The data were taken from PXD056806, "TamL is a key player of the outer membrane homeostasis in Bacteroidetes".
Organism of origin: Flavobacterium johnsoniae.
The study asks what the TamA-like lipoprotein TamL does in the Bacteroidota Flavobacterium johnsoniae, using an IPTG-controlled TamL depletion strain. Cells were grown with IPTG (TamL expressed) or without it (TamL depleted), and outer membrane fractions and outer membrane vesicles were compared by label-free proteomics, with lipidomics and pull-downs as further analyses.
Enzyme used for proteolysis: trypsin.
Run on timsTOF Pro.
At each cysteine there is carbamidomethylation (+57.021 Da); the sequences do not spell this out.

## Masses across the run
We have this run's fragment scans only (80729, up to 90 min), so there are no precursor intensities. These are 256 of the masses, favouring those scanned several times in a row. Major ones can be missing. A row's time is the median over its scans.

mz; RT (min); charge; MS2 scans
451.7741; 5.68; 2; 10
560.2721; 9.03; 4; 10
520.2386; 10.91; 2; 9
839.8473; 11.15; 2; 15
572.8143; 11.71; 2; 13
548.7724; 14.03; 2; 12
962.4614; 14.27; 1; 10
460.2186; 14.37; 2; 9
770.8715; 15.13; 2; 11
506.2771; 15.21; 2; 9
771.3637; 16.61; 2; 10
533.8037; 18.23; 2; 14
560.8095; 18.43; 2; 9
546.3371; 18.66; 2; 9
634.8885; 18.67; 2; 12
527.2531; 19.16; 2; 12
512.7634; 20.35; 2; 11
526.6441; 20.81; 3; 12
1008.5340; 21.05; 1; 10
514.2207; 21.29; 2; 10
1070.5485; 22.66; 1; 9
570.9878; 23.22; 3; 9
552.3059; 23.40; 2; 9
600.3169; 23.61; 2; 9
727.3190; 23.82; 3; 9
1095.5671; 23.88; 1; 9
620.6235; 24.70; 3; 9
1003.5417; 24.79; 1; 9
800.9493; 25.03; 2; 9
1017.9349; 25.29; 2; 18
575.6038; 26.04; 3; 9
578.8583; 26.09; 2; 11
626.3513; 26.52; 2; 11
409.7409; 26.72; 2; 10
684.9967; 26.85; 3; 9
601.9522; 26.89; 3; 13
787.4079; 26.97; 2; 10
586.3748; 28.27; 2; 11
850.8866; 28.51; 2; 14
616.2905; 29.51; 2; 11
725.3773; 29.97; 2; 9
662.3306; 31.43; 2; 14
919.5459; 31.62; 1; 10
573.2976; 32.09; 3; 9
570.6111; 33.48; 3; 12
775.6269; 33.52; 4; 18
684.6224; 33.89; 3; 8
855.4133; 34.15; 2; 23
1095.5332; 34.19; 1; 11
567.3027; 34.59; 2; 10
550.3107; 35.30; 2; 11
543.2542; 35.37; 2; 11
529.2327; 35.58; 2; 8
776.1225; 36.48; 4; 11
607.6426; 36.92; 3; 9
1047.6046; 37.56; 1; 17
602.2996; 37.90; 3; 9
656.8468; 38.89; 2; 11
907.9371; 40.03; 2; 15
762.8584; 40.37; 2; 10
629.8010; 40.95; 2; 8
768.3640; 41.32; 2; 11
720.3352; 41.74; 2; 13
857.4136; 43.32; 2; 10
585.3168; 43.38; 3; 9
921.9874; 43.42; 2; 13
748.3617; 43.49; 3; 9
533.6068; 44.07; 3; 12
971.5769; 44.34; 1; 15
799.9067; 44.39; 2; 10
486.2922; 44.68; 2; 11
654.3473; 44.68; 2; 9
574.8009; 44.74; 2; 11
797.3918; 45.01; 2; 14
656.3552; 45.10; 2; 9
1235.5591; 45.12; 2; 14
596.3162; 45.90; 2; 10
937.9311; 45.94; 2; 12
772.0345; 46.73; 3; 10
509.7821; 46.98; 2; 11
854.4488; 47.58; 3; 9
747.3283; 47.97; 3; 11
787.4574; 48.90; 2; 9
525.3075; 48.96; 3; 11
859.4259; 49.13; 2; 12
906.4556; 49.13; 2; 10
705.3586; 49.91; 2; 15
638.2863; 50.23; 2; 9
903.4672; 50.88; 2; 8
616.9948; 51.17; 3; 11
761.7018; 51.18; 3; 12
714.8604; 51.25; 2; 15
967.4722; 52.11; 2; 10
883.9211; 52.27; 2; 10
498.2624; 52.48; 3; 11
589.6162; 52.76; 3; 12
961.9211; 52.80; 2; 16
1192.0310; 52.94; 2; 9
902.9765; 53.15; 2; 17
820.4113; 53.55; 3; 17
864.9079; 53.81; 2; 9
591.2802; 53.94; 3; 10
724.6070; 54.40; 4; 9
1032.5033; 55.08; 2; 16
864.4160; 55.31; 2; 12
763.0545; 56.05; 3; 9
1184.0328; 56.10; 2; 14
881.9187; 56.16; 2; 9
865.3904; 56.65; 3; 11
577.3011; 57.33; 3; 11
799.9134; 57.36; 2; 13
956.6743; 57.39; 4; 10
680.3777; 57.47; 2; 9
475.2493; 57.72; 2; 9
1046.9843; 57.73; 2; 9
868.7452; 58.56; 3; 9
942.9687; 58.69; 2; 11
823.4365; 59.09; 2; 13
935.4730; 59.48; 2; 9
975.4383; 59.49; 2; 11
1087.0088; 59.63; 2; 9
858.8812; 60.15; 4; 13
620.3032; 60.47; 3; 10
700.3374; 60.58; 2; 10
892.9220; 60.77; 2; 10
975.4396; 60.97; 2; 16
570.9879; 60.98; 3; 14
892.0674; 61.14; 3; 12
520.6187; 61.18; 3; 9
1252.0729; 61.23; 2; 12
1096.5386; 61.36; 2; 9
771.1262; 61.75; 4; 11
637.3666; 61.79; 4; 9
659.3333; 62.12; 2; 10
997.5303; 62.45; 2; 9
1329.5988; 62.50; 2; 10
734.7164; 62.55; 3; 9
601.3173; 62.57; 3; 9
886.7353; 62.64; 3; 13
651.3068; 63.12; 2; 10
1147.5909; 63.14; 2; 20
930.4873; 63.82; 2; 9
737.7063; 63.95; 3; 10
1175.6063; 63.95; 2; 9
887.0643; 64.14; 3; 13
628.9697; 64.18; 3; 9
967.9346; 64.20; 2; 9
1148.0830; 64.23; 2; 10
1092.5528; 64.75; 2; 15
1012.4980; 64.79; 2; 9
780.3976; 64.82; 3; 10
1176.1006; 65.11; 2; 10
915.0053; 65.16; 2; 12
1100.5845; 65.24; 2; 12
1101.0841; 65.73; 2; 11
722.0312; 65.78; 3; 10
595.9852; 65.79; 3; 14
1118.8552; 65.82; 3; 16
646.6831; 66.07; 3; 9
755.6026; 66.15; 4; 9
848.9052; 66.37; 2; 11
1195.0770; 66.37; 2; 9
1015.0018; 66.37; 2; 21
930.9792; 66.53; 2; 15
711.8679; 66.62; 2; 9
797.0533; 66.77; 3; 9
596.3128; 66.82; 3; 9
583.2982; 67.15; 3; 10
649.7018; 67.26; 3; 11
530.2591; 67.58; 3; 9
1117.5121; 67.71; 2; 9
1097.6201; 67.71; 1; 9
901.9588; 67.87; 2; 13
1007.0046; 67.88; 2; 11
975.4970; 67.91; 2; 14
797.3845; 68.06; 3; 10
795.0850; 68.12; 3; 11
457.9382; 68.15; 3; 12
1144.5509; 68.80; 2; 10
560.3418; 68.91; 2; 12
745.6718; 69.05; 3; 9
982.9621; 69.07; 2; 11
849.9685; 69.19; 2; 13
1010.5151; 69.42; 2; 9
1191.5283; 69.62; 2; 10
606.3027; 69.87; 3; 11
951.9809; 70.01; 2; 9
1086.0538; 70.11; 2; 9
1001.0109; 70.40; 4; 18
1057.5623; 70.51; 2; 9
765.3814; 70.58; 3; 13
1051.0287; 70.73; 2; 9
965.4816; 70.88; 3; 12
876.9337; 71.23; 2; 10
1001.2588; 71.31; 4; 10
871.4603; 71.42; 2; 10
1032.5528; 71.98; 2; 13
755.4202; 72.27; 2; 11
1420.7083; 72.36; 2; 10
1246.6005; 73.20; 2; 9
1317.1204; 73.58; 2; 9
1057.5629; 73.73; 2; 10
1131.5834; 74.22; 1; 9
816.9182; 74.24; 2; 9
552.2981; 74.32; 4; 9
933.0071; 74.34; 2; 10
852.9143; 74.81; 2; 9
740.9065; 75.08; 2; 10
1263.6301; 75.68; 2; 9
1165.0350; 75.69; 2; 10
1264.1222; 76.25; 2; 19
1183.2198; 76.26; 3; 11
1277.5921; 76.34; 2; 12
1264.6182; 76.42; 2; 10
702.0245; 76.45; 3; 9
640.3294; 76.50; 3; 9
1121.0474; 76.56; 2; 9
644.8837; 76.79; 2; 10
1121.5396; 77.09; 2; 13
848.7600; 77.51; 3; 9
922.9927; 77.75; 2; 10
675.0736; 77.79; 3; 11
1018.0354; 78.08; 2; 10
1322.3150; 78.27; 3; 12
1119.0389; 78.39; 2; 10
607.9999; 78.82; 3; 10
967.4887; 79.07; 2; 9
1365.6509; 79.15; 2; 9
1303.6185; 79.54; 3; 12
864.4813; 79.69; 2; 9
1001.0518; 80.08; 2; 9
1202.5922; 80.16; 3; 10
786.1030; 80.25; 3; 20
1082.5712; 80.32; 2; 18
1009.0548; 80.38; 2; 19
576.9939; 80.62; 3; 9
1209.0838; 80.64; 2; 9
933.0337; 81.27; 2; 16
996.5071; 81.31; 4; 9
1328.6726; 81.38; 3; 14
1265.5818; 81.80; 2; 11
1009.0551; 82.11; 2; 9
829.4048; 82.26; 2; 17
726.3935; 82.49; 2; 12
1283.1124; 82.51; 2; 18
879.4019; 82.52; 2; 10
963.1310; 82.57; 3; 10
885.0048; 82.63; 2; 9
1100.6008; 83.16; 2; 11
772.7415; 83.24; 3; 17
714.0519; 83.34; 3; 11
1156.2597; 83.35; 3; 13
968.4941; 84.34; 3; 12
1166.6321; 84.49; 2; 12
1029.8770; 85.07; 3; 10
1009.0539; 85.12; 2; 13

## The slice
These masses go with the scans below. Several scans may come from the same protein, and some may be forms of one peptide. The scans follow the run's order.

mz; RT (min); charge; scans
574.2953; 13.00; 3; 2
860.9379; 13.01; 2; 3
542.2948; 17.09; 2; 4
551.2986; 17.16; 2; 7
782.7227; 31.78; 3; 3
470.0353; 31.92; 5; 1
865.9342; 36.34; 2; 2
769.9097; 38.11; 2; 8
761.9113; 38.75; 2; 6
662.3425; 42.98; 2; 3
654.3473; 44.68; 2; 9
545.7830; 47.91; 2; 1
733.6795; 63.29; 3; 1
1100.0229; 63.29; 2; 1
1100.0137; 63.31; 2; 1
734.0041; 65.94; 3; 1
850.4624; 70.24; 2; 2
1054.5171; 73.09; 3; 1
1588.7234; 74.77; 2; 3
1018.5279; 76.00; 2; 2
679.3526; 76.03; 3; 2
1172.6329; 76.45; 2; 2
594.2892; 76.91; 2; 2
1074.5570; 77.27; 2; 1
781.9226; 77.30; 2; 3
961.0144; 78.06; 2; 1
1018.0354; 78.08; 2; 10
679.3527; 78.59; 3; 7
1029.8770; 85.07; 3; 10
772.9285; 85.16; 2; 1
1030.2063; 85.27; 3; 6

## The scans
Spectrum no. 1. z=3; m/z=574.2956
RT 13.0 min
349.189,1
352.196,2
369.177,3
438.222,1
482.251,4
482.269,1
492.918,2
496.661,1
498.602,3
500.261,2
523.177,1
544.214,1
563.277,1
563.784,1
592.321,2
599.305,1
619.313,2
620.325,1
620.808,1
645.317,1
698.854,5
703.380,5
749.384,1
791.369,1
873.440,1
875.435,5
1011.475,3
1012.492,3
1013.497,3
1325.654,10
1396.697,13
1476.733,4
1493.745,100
Candidate peptides: {"NIPAEAIHGDKSQNAR": "90%"}
From: DEAD-box ATP-dependent RNA helicase RhpA (Fjoh_4573, A5FB52)
Explained peaks:
352.20 → y(6)++
369.18 → int(PAEA)
438.22 → y(8)++
698.85 → y(13)++
703.38 → y(6)+
875.44 → y(8)+
1012.49 → y(9)+
1013.50 → y(9)+ iso1
1325.65 → y(12)+
1396.70 → y(13)+
1476.73 → y(14)-NH3+
1493.75 → y(14)+

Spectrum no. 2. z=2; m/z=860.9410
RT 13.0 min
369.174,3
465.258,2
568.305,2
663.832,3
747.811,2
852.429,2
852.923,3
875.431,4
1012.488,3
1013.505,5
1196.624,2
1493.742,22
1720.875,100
The same neutral mass as scan 1, at another charge and at about the same time. Shared peaks include scan 1's y(8)+, y(9)+ and y(14)+.
Candidate peptides: {"NIPAEAIHGDKSQNAR": "90%"}
From: DEAD-box ATP-dependent RNA helicase RhpA (Fjoh_4573, A5FB52)
Explained peaks:
369.17 → int(PAEA)
852.43 → p-NH3++
852.92 → p-NH3++ iso1
875.43 → y(8)+
1012.49 → y(9)+
1196.62 → y(11)+
1493.74 → y(14)+
1720.88 → p+

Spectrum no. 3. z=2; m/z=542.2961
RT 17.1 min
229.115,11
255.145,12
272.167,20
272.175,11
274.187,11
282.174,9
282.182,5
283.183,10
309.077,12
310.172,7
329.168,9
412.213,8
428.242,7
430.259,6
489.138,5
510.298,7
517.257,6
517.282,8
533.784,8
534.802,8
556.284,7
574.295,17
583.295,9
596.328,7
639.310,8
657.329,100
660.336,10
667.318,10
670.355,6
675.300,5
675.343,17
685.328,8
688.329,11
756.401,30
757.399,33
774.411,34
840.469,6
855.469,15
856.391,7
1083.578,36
Candidate peptides: unknown

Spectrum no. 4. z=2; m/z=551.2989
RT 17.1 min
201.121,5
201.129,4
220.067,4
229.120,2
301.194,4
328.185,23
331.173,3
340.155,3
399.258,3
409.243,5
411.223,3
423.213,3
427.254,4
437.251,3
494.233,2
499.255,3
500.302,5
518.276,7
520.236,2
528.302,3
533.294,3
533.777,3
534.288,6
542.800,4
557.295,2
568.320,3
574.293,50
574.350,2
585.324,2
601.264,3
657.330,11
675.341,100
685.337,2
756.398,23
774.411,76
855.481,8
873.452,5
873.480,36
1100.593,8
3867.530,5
Candidate peptides: {"EVVVTGSSAPR": "99%"}
From: Outer membrane receptor proteins, mostly Fe transport (SAMN05444388_101690, A0A1M5H4G5)
Explained peaks:
201.12 → a(2)+
229.12 → b(2)+
328.19 → b(3)+
399.26 → a(4)+
409.24 → b(4)-H2O+
427.25 → b(4)+
528.30 → b(5)+
574.29 → y(6)+
585.32 → b(6)+
657.33 → y(7)-H2O+
675.34 → y(7)+
756.40 → y(8)-H2O+
774.41 → y(8)+
873.48 → y(9)+

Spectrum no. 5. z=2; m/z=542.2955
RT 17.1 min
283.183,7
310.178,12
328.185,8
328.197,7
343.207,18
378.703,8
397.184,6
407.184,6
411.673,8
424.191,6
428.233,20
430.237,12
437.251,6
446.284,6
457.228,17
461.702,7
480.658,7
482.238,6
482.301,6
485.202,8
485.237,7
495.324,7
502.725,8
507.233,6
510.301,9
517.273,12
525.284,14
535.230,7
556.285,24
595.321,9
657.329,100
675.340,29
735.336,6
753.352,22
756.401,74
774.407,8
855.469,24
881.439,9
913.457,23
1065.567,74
Candidate peptides: no peptide assigned

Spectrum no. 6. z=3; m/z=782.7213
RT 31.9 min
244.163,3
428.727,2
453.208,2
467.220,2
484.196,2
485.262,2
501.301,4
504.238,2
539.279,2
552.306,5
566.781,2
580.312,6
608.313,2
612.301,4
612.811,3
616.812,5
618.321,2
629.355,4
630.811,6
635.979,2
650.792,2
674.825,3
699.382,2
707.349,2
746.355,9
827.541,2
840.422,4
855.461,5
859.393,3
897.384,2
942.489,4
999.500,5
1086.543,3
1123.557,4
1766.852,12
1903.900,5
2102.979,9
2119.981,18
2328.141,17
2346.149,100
Candidate peptides: {"IITDHPYPWHSGSPEAGEKPK": "99%"}
From: DEAD-box ATP-dependent RNA helicase RhpA (Fjoh_4573, A5FB52)
Explained peaks:
244.16 → y(2)+
467.22 → int(ITDH)
501.30 → y(4)+
580.31 → b(5)+
612.30 → y(12)++
629.36 → y(6)+
630.81 → b(10)++
746.36 → b(13)++
840.42 → b(7)+
855.46 → y(8)+
859.39 → b(15)++
942.49 → y(9)+
999.50 → y(10)+
1086.54 → y(11)+
1123.56 → b(9)+
1766.85 → y(16)+
1903.90 → y(17)+
2102.98 → b(19)+
2119.98 → y(19)+
2346.15 → p+

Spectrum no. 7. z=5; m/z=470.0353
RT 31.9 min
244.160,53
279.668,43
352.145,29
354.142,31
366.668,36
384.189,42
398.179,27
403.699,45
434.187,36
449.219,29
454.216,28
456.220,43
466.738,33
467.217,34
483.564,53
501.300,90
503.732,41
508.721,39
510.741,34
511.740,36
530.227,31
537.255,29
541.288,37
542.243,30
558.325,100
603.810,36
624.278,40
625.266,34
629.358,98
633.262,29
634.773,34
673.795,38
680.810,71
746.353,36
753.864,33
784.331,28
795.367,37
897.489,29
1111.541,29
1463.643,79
Same neutral mass as scan 6, at another charge and at about the same time. The peaks in common include that scan's b(13)++, y(4)+ and y(6)+.
Candidate peptides: {"IITDHPYPWHSGSPEAGEKPK": "90%"}
From: DEAD-box ATP-dependent RNA helicase RhpA (Fjoh_4573, A5FB52)
Explained peaks:
279.67 → y(5)++
354.14 → int(TDH)
398.18 → int(HPY)
501.30 → y(4)+
541.29 → y(5)-NH3+
558.33 → y(5)+
629.36 → y(6)+
746.35 → b(13)++
753.86 → y(14)++

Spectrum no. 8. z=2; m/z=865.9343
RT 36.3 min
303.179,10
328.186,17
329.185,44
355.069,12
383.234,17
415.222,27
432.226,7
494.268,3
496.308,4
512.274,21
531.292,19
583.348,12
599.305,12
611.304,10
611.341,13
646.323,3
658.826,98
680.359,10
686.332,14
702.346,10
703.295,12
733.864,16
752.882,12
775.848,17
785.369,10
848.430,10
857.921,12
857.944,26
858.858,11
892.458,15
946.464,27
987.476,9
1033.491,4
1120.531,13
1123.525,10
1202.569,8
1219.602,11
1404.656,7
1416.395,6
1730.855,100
Candidate peptides: {"VEVSPVSSTAENVEQR": "99%"}
From: DEAD-box ATP-dependent RNA helicase RhpA (Fjoh_4573, A5FB52)
Explained peaks:
303.18 → y(2)+
328.19 → b(3)+
383.23 → int(VSPV)
415.22 → b(4)+
432.23 → y(3)+
494.27 → b(5)-H2O+
512.27 → b(5)+
531.29 → y(4)+
583.35 → a(6)+
611.34 → b(6)+
658.83 → y(12)++
680.36 → b(7)-H2O+
702.35 → y(13)++
946.46 → y(8)+
1033.49 → y(9)+
1120.53 → y(10)+
1202.57 → y(11)-NH3+
1219.60 → y(11)+
1730.86 → p+

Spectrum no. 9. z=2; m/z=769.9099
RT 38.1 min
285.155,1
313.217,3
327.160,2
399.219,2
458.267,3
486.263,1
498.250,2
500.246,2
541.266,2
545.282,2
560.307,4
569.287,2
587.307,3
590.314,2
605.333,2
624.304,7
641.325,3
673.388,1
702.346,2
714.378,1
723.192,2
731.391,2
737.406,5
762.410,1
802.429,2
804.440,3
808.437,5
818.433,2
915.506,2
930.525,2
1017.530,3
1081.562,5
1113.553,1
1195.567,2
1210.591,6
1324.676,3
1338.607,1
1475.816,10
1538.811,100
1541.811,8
Candidate peptides: {"SKLESSVAITTM[Oxidation]GAK": "90%"}
From: Outer membrane receptor proteins, mostly Fe transport (SAMN05444388_101690, A0A1M5H4G5)
Explained peaks:
458.27 → b(4)+
560.31 → y(6)-CH4SO+
624.30 → y(6)+
673.39 → y(7)-CH4SO+
714.38 → b(7)-NH3+
731.39 → b(7)+
802.43 → b(8)+
808.44 → y(8)+
915.51 → b(9)+
930.53 → y(10)-CH4SO+
1081.56 → y(11)+
1210.59 → y(12)+
1538.81 → p+

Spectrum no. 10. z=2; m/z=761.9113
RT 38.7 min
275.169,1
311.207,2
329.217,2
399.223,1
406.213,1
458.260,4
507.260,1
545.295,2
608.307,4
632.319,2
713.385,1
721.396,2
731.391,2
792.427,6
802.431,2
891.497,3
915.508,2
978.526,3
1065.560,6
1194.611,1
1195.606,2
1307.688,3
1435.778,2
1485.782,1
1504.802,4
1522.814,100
Relative to scan 9, this peptide measures about 16.00 Da lighter. The peaks in common include that scan's b(4)+, b(7)+, b(8)+ and b(9)+. Shifted by that mass: scan 9's y(6)+ to 608.31, y(8)+ to 792.43, y(11)+ to 1065.56, y(12)+ to 1194.61.
Candidate peptides: {"SKLESSVAITTMGAK": "99%"}
From: Outer membrane receptor proteins, mostly Fe transport (SAMN05444388_101690, A0A1M5H4G5)
Explained peaks:
275.17 → y(3)+
311.21 → b(3)-H2O+
329.22 → b(3)+
406.21 → y(4)+
458.26 → b(4)+
507.26 → y(5)+
545.30 → b(5)+
608.31 → y(6)+
632.32 → b(6)+
713.39 → b(7)-H2O+
721.40 → y(7)+
731.39 → b(7)+
792.43 → y(8)+
802.43 → b(8)+
891.50 → y(9)+
915.51 → b(9)+
978.53 → y(10)+
1065.56 → y(11)+
1194.61 → y(12)+
1307.69 → y(13)+
1435.78 → y(14)+
1522.81 → p+

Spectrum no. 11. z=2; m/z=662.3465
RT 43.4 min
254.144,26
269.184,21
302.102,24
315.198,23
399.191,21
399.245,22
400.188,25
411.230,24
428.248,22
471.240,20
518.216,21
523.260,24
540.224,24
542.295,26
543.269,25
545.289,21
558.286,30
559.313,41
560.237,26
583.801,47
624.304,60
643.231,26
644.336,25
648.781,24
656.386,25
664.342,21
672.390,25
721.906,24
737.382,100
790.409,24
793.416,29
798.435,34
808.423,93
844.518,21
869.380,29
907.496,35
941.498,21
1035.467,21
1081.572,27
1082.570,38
Against scan 9, the neutral mass is about 215.13 Da lighter. The peaks in common include that scan's y(6)+, y(8)+ and y(11)+.
Candidate peptides: {"LESSVAITTM[Oxidation]GAK": "99%"}
From: Outer membrane receptor proteins, mostly Fe transport (SAMN05444388_101690, A0A1M5H4G5)
Explained peaks:
399.19 → b(4)-H2O+
523.26 → y(5)+
624.30 → y(6)+
737.38 → y(7)+
790.41 → y(8)-H2O+
808.42 → y(8)+
907.50 → y(9)+
1081.57 → y(11)+

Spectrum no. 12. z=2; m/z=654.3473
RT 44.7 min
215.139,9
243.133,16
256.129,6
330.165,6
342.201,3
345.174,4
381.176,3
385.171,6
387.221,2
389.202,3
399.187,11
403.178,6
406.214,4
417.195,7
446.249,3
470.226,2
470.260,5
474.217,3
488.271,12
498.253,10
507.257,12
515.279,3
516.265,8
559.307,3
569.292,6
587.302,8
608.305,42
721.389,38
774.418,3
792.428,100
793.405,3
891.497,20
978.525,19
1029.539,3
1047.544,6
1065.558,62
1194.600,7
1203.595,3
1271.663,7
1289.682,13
Relative to scan 11, the neutral mass is about 16.00 Da lighter. Moved by the same mass: that scan's y(5)+ to 507.26, y(6)+ to 608.31, y(7)+ to 721.39, y(8)+ to 792.43, y(9)+ to 891.50.
Candidate peptides: {"LESSVAITTMGAK": "99%"}
From: Outer membrane receptor proteins, mostly Fe transport (SAMN05444388_101690, A0A1M5H4G5)
Explained peaks:
215.14 → a(2)+
243.13 → b(2)+
330.17 → b(3)+
345.17 → int(SSVA)
387.22 → int(AITT)
389.20 → a(4)+
399.19 → b(4)-H2O+
403.18 → int(ESSV)
406.21 → y(4)+
417.20 → b(4)+
446.25 → y(9)++
488.27 → a(5)+
498.25 → b(5)-H2O+
507.26 → y(5)+
516.27 → b(5)+
559.31 → a(6)+
569.29 → b(6)-H2O+
587.30 → b(6)+
608.31 → y(6)+
721.39 → y(7)+
774.42 → y(8)-H2O+
792.43 → y(8)+
891.50 → y(9)+
978.53 → y(10)+
1047.54 → y(11)-H2O+
1065.56 → y(11)+
1194.60 → y(12)+

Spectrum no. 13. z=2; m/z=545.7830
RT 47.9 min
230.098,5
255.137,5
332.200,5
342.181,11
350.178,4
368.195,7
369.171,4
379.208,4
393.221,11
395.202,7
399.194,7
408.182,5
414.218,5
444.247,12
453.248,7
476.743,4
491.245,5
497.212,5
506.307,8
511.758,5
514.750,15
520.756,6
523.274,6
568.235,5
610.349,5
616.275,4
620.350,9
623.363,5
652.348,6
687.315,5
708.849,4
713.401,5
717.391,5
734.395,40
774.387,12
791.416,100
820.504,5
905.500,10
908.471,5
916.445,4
Candidate peptides: {"GEIGNNLFAR": "99%"}
From: Outer membrane receptor proteins, mostly Fe transport (SAMN05444388_101690, A0A1M5H4G5)
Explained peaks:
393.22 → y(3)+
444.25 → y(8)-NH3++
506.31 → y(4)+
568.24 → b(6)-NH3+
620.35 → y(5)+
734.40 → y(6)+
774.39 → y(7)-NH3+
791.42 → y(7)+
916.45 → b(9)+

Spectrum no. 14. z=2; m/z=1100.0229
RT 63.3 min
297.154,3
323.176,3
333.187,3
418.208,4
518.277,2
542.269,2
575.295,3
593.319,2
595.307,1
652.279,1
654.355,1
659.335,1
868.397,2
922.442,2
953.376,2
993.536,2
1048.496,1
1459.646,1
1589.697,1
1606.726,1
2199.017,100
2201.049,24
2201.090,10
Candidate peptides: {"AGNGGIAISFCGKDEEPYWK": "60%"}
From: DEAD-box ATP-dependent RNA helicase RhpA (Fjoh_4573, A5FB52), if the peptide is right
Explained peaks:
333.19 → y(2)+
593.32 → y(4)+
654.36 → b(8)+
1048.50 → b(11)+
1459.65 → b(15)-H2O+
1589.70 → b(16)-NH3+
1606.73 → b(16)+
2199.02 → p+

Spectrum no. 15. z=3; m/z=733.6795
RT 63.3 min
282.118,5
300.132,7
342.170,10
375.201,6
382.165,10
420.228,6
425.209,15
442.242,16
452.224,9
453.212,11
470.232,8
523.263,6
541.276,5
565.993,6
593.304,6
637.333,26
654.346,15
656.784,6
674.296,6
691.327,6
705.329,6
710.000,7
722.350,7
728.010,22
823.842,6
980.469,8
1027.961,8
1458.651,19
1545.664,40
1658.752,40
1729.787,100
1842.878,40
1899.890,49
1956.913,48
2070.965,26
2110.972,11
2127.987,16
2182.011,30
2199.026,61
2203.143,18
Candidate peptides: {"AGNGGIAISFCGKDEEPYWK": "99%"}
From: DEAD-box ATP-dependent RNA helicase RhpA (Fjoh_4573, A5FB52)
Explained peaks:
282.12 → b(4)-H2O+
300.13 → b(4)+
442.24 → a(6)+
452.22 → b(6)-H2O+
453.21 → b(6)-NH3+
470.23 → b(6)+
523.26 → b(7)-H2O+
541.28 → b(7)+
593.30 → y(4)+
637.33 → b(8)-NH3+
654.35 → b(8)+
705.33 → y(5)-NH3+
710.00 → y(19)+++
722.35 → y(5)+
728.01 → p-NH3+++
1458.65 → y(11)+
1545.66 → y(12)+
1658.75 → y(13)+
1729.79 → y(14)+
1842.88 → y(15)+
1899.89 → y(16)+
1956.91 → y(17)+
2070.97 → y(18)+
2110.97 → y(19)-NH3+
2127.99 → y(19)+
2199.03 → p+

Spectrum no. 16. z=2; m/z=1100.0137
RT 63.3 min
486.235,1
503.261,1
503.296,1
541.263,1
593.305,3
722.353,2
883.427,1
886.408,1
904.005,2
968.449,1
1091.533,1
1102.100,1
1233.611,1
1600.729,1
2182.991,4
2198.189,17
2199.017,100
The same neutral mass as scan 15, at another charge and at about the same time. The peaks in common include that scan's b(7)+, y(4)+ and y(5)+.
Candidate peptides: {"AGNGGIAISFCGKDEEPYWK": "60%"}
From: DEAD-box ATP-dependent RNA helicase RhpA (Fjoh_4573, A5FB52), if the peptide is right
Explained peaks:
541.26 → b(7)+
593.31 → y(4)+
722.35 → y(5)+
1233.61 → b(13)+
2199.02 → p+

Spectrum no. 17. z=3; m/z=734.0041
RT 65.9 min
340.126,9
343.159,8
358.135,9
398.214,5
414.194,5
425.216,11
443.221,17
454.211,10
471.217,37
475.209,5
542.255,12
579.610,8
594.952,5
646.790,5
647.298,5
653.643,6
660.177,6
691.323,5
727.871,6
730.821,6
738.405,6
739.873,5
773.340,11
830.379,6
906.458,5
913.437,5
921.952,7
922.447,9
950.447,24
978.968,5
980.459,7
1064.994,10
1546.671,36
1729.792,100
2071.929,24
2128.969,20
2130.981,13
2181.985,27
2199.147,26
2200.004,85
Against scan 15, this peptide measures about 0.97 Da heavier. Shared peaks include scan 15's y(14)+. Shifted by that mass: scan 15's b(6)+ to 471.22, b(7)+ to 542.26, y(18)+ to 2071.93, y(19)+ to 2128.97.
Candidate peptides: {"AGN[Deamidated]GGIAISFCGKDEEPYWK": "85%"}
From: DEAD-box ATP-dependent RNA helicase RhpA (Fjoh_4573, A5FB52)
Explained peaks:
340.13 → b(5)-H2O+
343.16 → int(N[Deamidated]GGI)
358.14 → b(5)+
471.22 → b(6)+
475.21 → y(7)-NH3++
542.26 → b(7)+
691.32 → y(18)+++
730.82 → b(15)-H2O++
773.34 → y(12)++
913.44 → y(15)-NH3++
921.95 → y(15)++
922.45 → y(15)++ iso1
950.45 → y(16)++
978.97 → y(17)++
1064.99 → y(19)++
1729.79 → y(14)+
2071.93 → y(18)+
2128.97 → y(19)+
2200.00 → p+

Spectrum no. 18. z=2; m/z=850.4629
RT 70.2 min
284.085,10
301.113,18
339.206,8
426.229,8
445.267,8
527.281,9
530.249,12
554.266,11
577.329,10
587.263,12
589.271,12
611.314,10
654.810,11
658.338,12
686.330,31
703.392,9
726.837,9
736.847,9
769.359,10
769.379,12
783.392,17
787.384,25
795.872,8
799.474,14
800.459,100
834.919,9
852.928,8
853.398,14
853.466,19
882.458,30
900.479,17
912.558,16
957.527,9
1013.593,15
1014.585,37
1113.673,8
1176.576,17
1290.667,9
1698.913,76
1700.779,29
Candidate peptides: {"VLDDSGVTIPGAN[Deamidated]VTLK": "60%"}
From: Outer membrane receptor proteins, mostly Fe transport (SAMN05444388_101690, A0A1M5H4G5), if the peptide is right
Explained peaks:
339.21 → int(IPGA)
530.25 → b(5)+
577.33 → y(12)-NH3++
587.26 → b(6)+
658.34 → a(7)+
686.33 → b(7)+
703.39 → y(7)+
769.38 → b(8)-H2O+
787.38 → b(8)+
800.46 → y(8)+
882.46 → b(9)-H2O+
900.48 → b(9)+
1014.59 → y(10)+
1113.67 → y(11)+

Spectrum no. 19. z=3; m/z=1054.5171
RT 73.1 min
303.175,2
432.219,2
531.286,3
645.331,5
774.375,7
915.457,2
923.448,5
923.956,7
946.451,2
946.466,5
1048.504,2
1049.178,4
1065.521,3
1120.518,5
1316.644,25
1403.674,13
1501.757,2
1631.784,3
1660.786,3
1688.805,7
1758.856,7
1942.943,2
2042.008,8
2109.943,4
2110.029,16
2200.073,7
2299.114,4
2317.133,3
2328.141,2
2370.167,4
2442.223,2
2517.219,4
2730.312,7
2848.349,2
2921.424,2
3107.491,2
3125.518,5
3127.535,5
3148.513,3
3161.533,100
Against scan 8, this peptide measures about 1430.68 Da heavier. Recurring here: that scan's y(2)+, y(3)+, y(4)+, y(8)+ and y(10)+. Moved by the same mass: that scan's b(3)+ to 1758.86 (b(15)+ here), b(5)+ to 1942.94 (b(17)+ here), b(6)+ to 2042.01 (b(18)+ here).
Candidate peptides: {"ELAEMFLQDPEKVEVSPVSSTAENVEQR": "99%"}
From: DEAD-box ATP-dependent RNA helicase RhpA (Fjoh_4573, A5FB52)
Explained peaks:
303.18 → y(2)+
432.22 → y(3)+
531.29 → y(4)+
645.33 → y(5)+
774.38 → y(6)+
923.45 → b(16)++
923.96 → b(16)++ iso1
946.47 → y(8)+
1048.50 → p-H2O+++
1120.52 → y(10)+
1316.64 → y(12)+
1403.67 → y(13)+
1631.78 → y(15)+
1758.86 → b(15)+
1942.94 → b(17)+
2042.01 → b(18)+
2200.07 → y(20)+
2299.11 → b(21)-H2O+
2317.13 → b(21)+
2328.14 → y(21)+
2370.17 → b(22)-H2O+
2517.22 → b(23)+
2730.31 → b(25)+
2848.35 → y(25)+
3161.53 → p+

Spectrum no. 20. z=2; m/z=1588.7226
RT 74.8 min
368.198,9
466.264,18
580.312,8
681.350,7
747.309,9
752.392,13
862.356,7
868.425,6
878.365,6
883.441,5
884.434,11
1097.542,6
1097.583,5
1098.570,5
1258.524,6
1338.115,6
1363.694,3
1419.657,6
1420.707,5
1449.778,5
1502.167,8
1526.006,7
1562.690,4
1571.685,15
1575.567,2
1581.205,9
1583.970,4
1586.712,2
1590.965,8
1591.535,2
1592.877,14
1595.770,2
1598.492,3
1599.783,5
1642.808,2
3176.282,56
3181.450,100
Candidate peptides: {"STVTDENGGYSFSNVEAGTYTIMATNVGYK": "90%"}
From: Outer membrane receptor proteins, mostly Fe transport (SAMN05444388_101690, A0A1M5H4G5)
Explained peaks:
466.26 → y(4)+
580.31 → y(5)+
681.35 → y(6)+
747.31 → b(7)+
752.39 → y(7)+
883.44 → y(8)+
1097.58 → y(10)+
1258.52 → b(12)+

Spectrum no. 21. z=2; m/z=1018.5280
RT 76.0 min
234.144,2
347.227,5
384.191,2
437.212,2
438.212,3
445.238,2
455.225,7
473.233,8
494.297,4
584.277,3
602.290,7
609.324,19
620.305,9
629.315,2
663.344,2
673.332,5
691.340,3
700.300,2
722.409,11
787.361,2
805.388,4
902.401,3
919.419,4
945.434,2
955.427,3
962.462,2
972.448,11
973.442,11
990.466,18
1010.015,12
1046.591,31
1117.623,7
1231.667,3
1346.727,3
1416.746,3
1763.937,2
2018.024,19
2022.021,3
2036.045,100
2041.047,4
Candidate peptides: {"GGSASIFANNAPGGIIN[Deamidated]FISK": "99%"}
From: Outer membrane receptor proteins, mostly Fe transport (SAMN05444388_101690, A0A1M5H4G5)
Explained peaks:
234.14 → y(2)+
347.23 → y(3)+
445.24 → a(6)+
455.23 → b(6)-H2O+
473.23 → b(6)+
494.30 → y(4)+
602.29 → b(7)-H2O+
609.32 → y(5)+
620.31 → b(7)+
663.34 → a(8)+
673.33 → b(8)-H2O+
691.34 → b(8)+
722.41 → y(6)+
787.36 → b(9)-H2O+
805.39 → b(9)+
902.40 → b(10)-NH3+
919.42 → b(10)+
962.46 → a(11)+
972.45 → b(11)-H2O+
973.44 → b(11)-NH3+
990.47 → b(11)+
1010.02 → p-NH3++
1046.59 → y(10)+
1117.62 → y(11)+
1231.67 → y(12)+
1416.75 → y(14)+
1763.94 → y(17)+
2036.05 → p+

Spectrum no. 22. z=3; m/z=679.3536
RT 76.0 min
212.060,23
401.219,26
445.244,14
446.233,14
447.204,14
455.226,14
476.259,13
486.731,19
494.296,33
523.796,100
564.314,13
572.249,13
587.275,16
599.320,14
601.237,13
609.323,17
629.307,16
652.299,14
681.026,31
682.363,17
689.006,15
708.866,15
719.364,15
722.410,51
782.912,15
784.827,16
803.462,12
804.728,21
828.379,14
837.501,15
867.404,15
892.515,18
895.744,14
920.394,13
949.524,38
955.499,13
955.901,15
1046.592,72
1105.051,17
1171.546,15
The same neutral mass as scan 21, at another charge and at about the same time. Recurring here: that scan's y(4)+, y(5)+, y(6)+ and y(10)+.
Candidate peptides: {"GGSASIFANNAPGGIIN[Deamidated]FISK": "90%"}
From: Outer membrane receptor proteins, mostly Fe transport (SAMN05444388_101690, A0A1M5H4G5)
Explained peaks:
455.23 → b(6)-H2O+
494.30 → y(4)+
523.80 → y(10)++
609.32 → y(5)+
708.87 → y(14)++
722.41 → y(6)+
892.52 → y(8)+
949.52 → y(9)+
1046.59 → y(10)+

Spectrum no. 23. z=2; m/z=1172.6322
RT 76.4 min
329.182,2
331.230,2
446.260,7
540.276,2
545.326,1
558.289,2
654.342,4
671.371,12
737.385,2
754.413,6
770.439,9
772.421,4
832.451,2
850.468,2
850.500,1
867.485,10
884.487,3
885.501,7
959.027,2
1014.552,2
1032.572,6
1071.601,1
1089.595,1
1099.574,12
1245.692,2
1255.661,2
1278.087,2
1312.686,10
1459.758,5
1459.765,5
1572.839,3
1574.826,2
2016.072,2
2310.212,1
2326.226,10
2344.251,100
Candidate peptides: {"TNLTQLTIFGGVSQNPQVDALK": "99%"}
From: DEAD-box ATP-dependent RNA helicase RhpA (Fjoh_4573, A5FB52)
Explained peaks:
329.18 → b(3)+
331.23 → y(3)+
446.26 → y(4)+
540.28 → b(5)-H2O+
545.33 → y(5)+
558.29 → b(5)+
654.34 → b(6)-NH3+
671.37 → b(6)+
754.41 → b(7)-H2O+
770.44 → y(7)+
772.42 → b(7)+
867.49 → b(8)-H2O+
884.49 → y(8)+
885.50 → b(8)+
1014.55 → b(9)-H2O+
1032.57 → b(9)+
1089.60 → b(10)+
1099.57 → y(10)+
1245.69 → b(12)+
1255.66 → y(12)+
1312.69 → y(13)+
1459.76 → y(14)+
1572.84 → y(15)+
1574.83 → b(15)+
2016.07 → y(19)+
2344.25 → p+

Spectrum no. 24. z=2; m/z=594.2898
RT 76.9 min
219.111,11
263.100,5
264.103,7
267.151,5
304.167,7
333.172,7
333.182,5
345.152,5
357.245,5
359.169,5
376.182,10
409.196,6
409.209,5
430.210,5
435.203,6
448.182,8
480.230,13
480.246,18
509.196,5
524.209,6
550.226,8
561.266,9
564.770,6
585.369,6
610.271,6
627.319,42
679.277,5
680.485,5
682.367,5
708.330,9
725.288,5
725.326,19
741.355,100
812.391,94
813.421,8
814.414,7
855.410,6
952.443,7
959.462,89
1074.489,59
Candidate peptides: {"EVFAQM[Oxidation]TAFK": "90%"}
From: 2-keto-3-deoxy-phosphogluconate aldolase (SAMN05444388_109149, A0A1M5S906)
Explained peaks:
219.11 → int(FA)
376.18 → b(3)+
448.18 → int(AQM[Oxidation]T)
480.23 → y(8)++
741.36 → y(6)+
812.39 → y(7)+
959.46 → y(8)+

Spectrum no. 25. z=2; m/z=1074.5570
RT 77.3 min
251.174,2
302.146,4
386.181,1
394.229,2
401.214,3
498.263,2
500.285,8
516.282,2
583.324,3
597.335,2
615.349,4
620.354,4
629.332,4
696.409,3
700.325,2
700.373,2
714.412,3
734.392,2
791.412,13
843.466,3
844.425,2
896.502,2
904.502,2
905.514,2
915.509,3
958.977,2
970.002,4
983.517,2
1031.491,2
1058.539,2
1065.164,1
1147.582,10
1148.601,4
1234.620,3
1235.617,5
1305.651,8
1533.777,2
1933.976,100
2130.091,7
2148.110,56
Relative to scan 13, this peptide measures about 1057.55 Da heavier. The peaks in common include scan 13's y(5)+, y(6)+ and y(7)+.
Candidate peptides: {"TIPGFVVEASGGEIGNNLFAR": "99%"}
From: Outer membrane receptor proteins, mostly Fe transport (SAMN05444388_101690, A0A1M5H4G5)
Explained peaks:
498.26 → b(5)-H2O+
500.29 → int(PGFVV)
516.28 → b(5)+
597.34 → b(6)-H2O+
615.35 → b(6)+
620.35 → y(5)+
629.33 → int(PGFVVE)
696.41 → b(7)-H2O+
714.41 → b(7)+
734.39 → y(6)+
791.41 → y(7)+
843.47 → b(8)+
896.50 → b(9)-H2O+
904.50 → y(8)+
958.98 → y(19)-NH3++
983.52 → b(10)-H2O+
1058.54 → b(11)+
1147.58 → y(11)+
1234.62 → y(12)+
1305.65 → y(13)+
1533.78 → y(15)+
1933.98 → y(19)+
2148.11 → p+

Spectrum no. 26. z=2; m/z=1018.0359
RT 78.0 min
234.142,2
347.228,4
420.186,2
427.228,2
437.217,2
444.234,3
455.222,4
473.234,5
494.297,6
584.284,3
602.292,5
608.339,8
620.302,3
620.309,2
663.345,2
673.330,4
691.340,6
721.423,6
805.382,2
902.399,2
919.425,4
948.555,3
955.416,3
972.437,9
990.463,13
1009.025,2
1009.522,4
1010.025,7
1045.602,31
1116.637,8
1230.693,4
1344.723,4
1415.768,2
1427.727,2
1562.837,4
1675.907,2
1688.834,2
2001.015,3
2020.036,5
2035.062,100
Against scan 22, this peptide measures about 0.98 Da lighter. Recurring here: scan 22's y(4)+. Moved by the same mass: scan 22's y(5)+ to 608.34, y(6)+ to 721.42, y(9)+ to 948.56, y(10)+ to 1045.60.
Candidate peptides: {"GGSASIFANNAPGGIINFISK": "99%"}
From: Outer membrane receptor proteins, mostly Fe transport (SAMN05444388_101690, A0A1M5H4G5)
Explained peaks:
234.14 → y(2)+
347.23 → y(3)+
455.22 → b(6)-H2O+
473.23 → b(6)+
494.30 → y(4)+
602.29 → b(7)-H2O+
608.34 → y(5)+
620.30 → b(7)+
663.35 → a(8)+
673.33 → b(8)-H2O+
691.34 → b(8)+
721.42 → y(6)+
805.38 → b(9)+
902.40 → b(10)-NH3+
919.43 → b(10)+
948.56 → y(9)+
990.46 → b(11)+
1009.03 → p-H2O++
1009.52 → p-NH3++
1010.03 → p-NH3++ iso1
1045.60 → y(10)+
1116.64 → y(11)+
1230.69 → y(12)+
1344.72 → y(13)+
1415.77 → y(14)+
1427.73 → b(16)+
1562.84 → y(15)+
1675.91 → y(16)+
1688.83 → b(18)+
2035.06 → p+

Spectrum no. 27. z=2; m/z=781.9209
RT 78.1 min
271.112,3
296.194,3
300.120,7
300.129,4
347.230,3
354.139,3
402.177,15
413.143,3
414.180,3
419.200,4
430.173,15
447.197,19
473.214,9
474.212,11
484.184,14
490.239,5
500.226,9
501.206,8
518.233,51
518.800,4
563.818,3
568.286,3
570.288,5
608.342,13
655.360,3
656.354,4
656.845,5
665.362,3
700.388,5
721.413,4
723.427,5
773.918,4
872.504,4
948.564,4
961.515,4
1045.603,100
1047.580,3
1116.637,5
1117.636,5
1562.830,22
Relative to scan 26, the neutral mass is about 472.23 Da lighter. Recurring here: scan 26's y(3)+, y(5)+, y(6)+, y(9)+, y(10)+ and y(11)+. Shifted by that mass: that scan's b(10)+ to 447.20 (b(4)+ here), b(11)+ to 518.23 (b(5)+ here).
Candidate peptides: {"FANNAPGGIINFISK": "90%"}
From: Outer membrane receptor proteins, mostly Fe transport (SAMN05444388_101690, A0A1M5H4G5)
Explained peaks:
300.13 → int(ANN)
347.23 → y(3)+
419.20 → a(4)+
430.17 → b(4)-NH3+
447.20 → b(4)+
490.24 → a(5)+
500.23 → b(5)-H2O+
501.21 → b(5)-NH3+
518.23 → b(5)+
608.34 → y(5)+
721.41 → y(6)+
948.56 → y(9)+
1045.60 → y(10)+
1116.64 → y(11)+
1117.64 → y(11)+ iso1
1562.83 → p+

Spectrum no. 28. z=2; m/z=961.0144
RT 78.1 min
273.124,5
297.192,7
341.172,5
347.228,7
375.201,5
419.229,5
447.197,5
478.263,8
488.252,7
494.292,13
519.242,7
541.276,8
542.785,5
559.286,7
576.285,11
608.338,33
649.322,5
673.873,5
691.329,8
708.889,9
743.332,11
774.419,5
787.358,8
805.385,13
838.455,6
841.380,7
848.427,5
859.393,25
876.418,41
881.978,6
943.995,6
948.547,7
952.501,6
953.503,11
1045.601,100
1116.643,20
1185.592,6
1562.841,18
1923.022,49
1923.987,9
Relative to scan 26, the neutral mass is about 114.04 Da lighter. Recurring here: scan 26's y(3)+, y(4)+, y(5)+, y(9)+, y(10)+, y(11)+ and y(15)+. Shifted by that mass: scan 26's b(9)+ to 691.33 (b(7)+ here), b(10)+ to 805.39 (b(8)+ here), b(11)+ to 876.42 (b(9)+ here).
Candidate peptides: {"SASIFANNAPGGIINFISK": "99%"}
From: Outer membrane receptor proteins, mostly Fe transport (SAMN05444388_101690, A0A1M5H4G5)
Explained peaks:
347.23 → y(3)+
375.20 → int(INF)
419.23 → int(ASIF)
447.20 → int(FANN)
488.25 → b(5)-H2O+
494.29 → y(4)+
559.29 → b(6)-H2O+
608.34 → y(5)+
691.33 → b(7)+
787.36 → b(8)-H2O+
805.39 → b(8)+
838.46 → y(16)++
848.43 → a(9)+
859.39 → b(9)-NH3+
876.42 → b(9)+
881.98 → y(17)++
948.55 → y(9)+
952.50 → p-NH3++
1045.60 → y(10)+
1116.64 → y(11)+
1562.84 → y(15)+

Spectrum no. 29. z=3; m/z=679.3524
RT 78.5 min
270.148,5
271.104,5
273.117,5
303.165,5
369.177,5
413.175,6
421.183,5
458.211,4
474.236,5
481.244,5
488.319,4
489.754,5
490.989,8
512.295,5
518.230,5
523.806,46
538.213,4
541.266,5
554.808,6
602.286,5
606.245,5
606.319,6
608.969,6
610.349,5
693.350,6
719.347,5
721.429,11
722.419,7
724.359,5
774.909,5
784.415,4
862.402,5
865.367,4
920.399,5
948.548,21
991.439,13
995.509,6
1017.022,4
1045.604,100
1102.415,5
Candidate peptides: {"GGSASIFANN[Deamidated]APGGIINFISK": "45%", "GGSASIFAN[Deamidated]NAPGGIINFISK": "45%"}
Localization is not certain.
From: Outer membrane receptor proteins, mostly Fe transport (SAMN05444388_101690, A0A1M5H4G5)
Explained peaks under the best match:
273.12 → b(4)+
602.29 → b(7)-H2O+
721.43 → y(6)+
920.40 → b(10)+
948.55 → y(9)+
991.44 → b(11)+
1045.60 → y(10)+

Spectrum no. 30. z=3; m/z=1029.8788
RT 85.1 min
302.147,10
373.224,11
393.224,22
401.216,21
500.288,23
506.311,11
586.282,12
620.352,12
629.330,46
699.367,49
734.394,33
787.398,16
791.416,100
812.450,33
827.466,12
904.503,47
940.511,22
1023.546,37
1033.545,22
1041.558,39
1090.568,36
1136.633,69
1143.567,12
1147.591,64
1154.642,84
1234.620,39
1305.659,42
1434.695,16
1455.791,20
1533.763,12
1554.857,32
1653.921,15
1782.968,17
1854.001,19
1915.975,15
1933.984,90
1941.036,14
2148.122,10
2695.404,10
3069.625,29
Compared with scan 25, the neutral mass is about 939.52 Da heavier. Shared peaks include that scan's y(6)+, y(7)+, y(8)+, y(11)+, y(12)+, y(13)+, y(15)+ and y(19)+. Moved by the same mass: scan 25's b(5)+ to 1455.79 (b(15)+ here), b(6)+ to 1554.86 (b(16)+ here), b(7)+ to 1653.92 (b(17)+ here), b(8)+ to 1782.97 (b(18)+ here).
Candidate peptides: {"APSSTAALLQTIPGFVVEASGGEIGNNLFAR": "99%"}
From: Outer membrane receptor proteins, mostly Fe transport (SAMN05444388_101690, A0A1M5H4G5)
Explained peaks:
393.22 → y(3)+
401.22 → int(PGFV)
500.29 → int(PGFVV)
506.31 → y(4)+
586.28 → b(7)+
620.35 → y(5)+
629.33 → int(PGFVVE)
699.37 → b(8)+
734.39 → y(6)+
791.42 → y(7)+
812.45 → b(9)+
904.50 → y(8)+
940.51 → b(10)+
1023.55 → b(11)-H2O+
1033.55 → y(9)+
1041.56 → b(11)+
1090.57 → y(10)+
1136.63 → b(12)-H2O+
1147.59 → y(11)+
1154.64 → b(12)+
1234.62 → y(12)+
1305.66 → y(13)+
1434.70 → y(14)+
1455.79 → b(15)+
1533.76 → y(15)+
1554.86 → b(16)+
1653.92 → b(17)+
1782.97 → b(18)+
1854.00 → b(19)+
1915.98 → y(19)-H2O+
1933.98 → y(19)+
1941.04 → b(20)+
2148.12 → y(21)+
2695.40 → b(28)+

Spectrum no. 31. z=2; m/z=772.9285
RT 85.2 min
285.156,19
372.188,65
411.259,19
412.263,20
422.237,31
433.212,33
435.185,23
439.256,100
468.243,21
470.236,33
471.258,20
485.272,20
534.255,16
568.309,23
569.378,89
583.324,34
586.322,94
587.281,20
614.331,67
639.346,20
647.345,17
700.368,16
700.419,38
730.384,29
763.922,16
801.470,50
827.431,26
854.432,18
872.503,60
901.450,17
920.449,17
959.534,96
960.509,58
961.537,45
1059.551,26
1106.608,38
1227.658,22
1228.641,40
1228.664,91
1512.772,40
Candidate peptides: {"[Gln->pyro-Glu]-QTLLFSATMPLAIR": "90%"}
From: DEAD-box ATP-dependent RNA helicase RhpA (Fjoh_4573, A5FB52)
Explained peaks:
411.26 → a(4)+
439.26 → b(4)+
568.31 → b(5)-H2O+
569.38 → y(5)+
586.32 → b(5)+
700.42 → y(6)+
763.92 → p-H2O++
801.47 → y(7)+
827.43 → b(8)-H2O+
872.50 → y(8)+
959.53 → y(9)+
1106.61 → y(10)+
Probably co-isolated: SVGQITAFDVAPAVVMFLGEHK/3 at m/z 772.74, with b(4)+ 372.19, y(4)+ 470.24, b(5)+ 485.27, y(5)+ 583.32, y(6)+ 730.38, y(11)+ 1227.66

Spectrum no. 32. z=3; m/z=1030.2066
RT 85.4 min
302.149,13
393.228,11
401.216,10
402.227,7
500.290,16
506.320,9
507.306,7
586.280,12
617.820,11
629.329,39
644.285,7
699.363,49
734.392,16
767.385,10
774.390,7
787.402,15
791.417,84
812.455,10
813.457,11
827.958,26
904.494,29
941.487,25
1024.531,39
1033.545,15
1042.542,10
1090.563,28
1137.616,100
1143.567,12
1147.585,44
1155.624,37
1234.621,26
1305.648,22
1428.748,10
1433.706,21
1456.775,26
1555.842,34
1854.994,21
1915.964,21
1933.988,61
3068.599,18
Against scan 30, this peptide measures about 0.98 Da heavier. Shared peaks include that scan's y(7)+, y(8)+, y(9)+, y(10)+, y(11)+, y(12)+, y(13)+ and y(19)+. Moved by the same mass: that scan's b(10)+ to 941.49, b(11)+ to 1042.54, b(12)+ to 1155.62, b(15)+ to 1456.78, b(16)+ to 1555.84.
Candidate peptides: {"APSSTAALLQ[Deamidated]TIPGFVVEASGGEIGNNLFAR": "98%"}
From: Outer membrane receptor proteins, mostly Fe transport (SAMN05444388_101690, A0A1M5H4G5)
Explained peaks:
302.15 → int(PGF)
393.23 → y(3)+
401.22 → int(PGFV)
500.29 → int(PGFVV)
586.28 → b(7)+
617.82 → y(12)++
629.33 → int(PGFVVE)
699.36 → b(8)+
734.39 → y(6)+
767.39 → y(15)++
774.39 → y(7)-NH3+
791.42 → y(7)+
812.46 → b(9)+
904.49 → y(8)+
941.49 → b(10)+
1024.53 → p-NH3+++
1033.55 → y(9)+
1042.54 → b(11)+
1090.56 → y(10)+
1137.62 → b(12)-H2O+
1147.59 → y(11)+
1155.62 → b(12)+
1234.62 → y(12)+
1305.65 → y(13)+
1456.78 → b(15)+
1555.84 → b(16)+
1854.99 → b(19)+
1915.96 → y(19)-H2O+
1933.99 → y(19)+

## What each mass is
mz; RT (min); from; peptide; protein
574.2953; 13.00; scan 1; NIPAEAIHGDKSQNAR; DEAD-box ATP-dependent RNA helicase RhpA (A5FB52)
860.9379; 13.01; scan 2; NIPAEAIHGDKSQNAR; DEAD-box ATP-dependent RNA helicase RhpA (A5FB52)
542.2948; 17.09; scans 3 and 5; unlabelled; -
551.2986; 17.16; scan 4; EVVVTGSSAPR; Outer membrane receptor proteins, mostly Fe transport (A0A1M5H4G5)
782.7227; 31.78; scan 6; IITDHPYPWHSGSPEAGEKPK; DEAD-box ATP-dependent RNA helicase RhpA (A5FB52)
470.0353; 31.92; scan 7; IITDHPYPWHSGSPEAGEKPK; DEAD-box ATP-dependent RNA helicase RhpA (A5FB52)
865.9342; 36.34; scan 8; VEVSPVSSTAENVEQR; DEAD-box ATP-dependent RNA helicase RhpA (A5FB52)
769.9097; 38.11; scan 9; SKLESSVAITTM[Oxidation]GAK; Outer membrane receptor proteins, mostly Fe transport (A0A1M5H4G5)
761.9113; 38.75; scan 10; SKLESSVAITTMGAK; Outer membrane receptor proteins, mostly Fe transport (A0A1M5H4G5)
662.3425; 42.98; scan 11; LESSVAITTM[Oxidation]GAK; Outer membrane receptor proteins, mostly Fe transport (A0A1M5H4G5)
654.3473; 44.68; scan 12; LESSVAITTMGAK; Outer membrane receptor proteins, mostly Fe transport (A0A1M5H4G5)
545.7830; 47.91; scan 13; GEIGNNLFAR; Outer membrane receptor proteins, mostly Fe transport (A0A1M5H4G5)
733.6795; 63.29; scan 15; AGNGGIAISFCGKDEEPYWK; DEAD-box ATP-dependent RNA helicase RhpA (A5FB52)
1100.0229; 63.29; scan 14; AGNGGIAISFCGKDEEPYWK (uncertain); DEAD-box ATP-dependent RNA helicase RhpA (A5FB52), if the peptide is right
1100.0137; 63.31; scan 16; AGNGGIAISFCGKDEEPYWK (uncertain); DEAD-box ATP-dependent RNA helicase RhpA (A5FB52), if the peptide is right
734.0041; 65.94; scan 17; AGN[Deamidated]GGIAISFCGKDEEPYWK; DEAD-box ATP-dependent RNA helicase RhpA (A5FB52)
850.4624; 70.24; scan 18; VLDDSGVTIPGAN[Deamidated]VTLK (uncertain); Outer membrane receptor proteins, mostly Fe transport (A0A1M5H4G5), if the peptide is right
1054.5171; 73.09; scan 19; ELAEMFLQDPEKVEVSPVSSTAENVEQR; DEAD-box ATP-dependent RNA helicase RhpA (A5FB52)
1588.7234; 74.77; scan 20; STVTDENGGYSFSNVEAGTYTIMATNVGYK; Outer membrane receptor proteins, mostly Fe transport (A0A1M5H4G5)
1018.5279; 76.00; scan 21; GGSASIFANNAPGGIIN[Deamidated]FISK; Outer membrane receptor proteins, mostly Fe transport (A0A1M5H4G5)
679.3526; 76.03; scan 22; GGSASIFANNAPGGIIN[Deamidated]FISK; Outer membrane receptor proteins, mostly Fe transport (A0A1M5H4G5)
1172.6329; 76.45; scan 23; TNLTQLTIFGGVSQNPQVDALK; DEAD-box ATP-dependent RNA helicase RhpA (A5FB52)
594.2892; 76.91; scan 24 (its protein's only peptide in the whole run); EVFAQM[Oxidation]TAFK; 2-keto-3-deoxy-phosphogluconate aldolase (A0A1M5S906) (rests on one peptide)
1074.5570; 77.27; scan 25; TIPGFVVEASGGEIGNNLFAR; Outer membrane receptor proteins, mostly Fe transport (A0A1M5H4G5)
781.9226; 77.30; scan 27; FANNAPGGIINFISK; Outer membrane receptor proteins, mostly Fe transport (A0A1M5H4G5)
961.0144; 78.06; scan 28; SASIFANNAPGGIINFISK; Outer membrane receptor proteins, mostly Fe transport (A0A1M5H4G5)
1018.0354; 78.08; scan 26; GGSASIFANNAPGGIINFISK; Outer membrane receptor proteins, mostly Fe transport (A0A1M5H4G5)
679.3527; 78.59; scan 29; GGSASIFANN[Deamidated]APGGIINFISK (site uncertain); Outer membrane receptor proteins, mostly Fe transport (A0A1M5H4G5)
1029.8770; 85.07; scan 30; APSSTAALLQTIPGFVVEASGGEIGNNLFAR; Outer membrane receptor proteins, mostly Fe transport (A0A1M5H4G5)
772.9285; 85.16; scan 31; [Gln->pyro-Glu]-QTLLFSATMPLAIR; DEAD-box ATP-dependent RNA helicase RhpA (A5FB52)
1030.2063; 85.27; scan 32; APSSTAALLQ[Deamidated]TIPGFVVEASGGEIGNNLFAR; Outer membrane receptor proteins, mostly Fe transport (A0A1M5H4G5)

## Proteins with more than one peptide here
- Scans 1, 2, 6, 7, 8, 15, 17, 19, 23 and 31: 7 peptides of DEAD-box ATP-dependent RNA helicase RhpA (Fjoh_4573, A5FB52). These scans cover residues 102-123, 182-223, 269-284, 339-358 and 370-390 of its 415 residues. Scans 14 and 16 may belong here too.
- Scans 4, 9, 10, 11, 12, 13, 20, 21, 22, 25, 26, 27, 28, 29, 30 and 32: 10 peptides of Outer membrane receptor proteins, mostly Fe transport (SAMN05444388_101690, A0A1M5H4G5). These scans cover residues 57-86, 115-140, 146-176 and 225-245 of its 879 residues. Scan 18 may belong here too.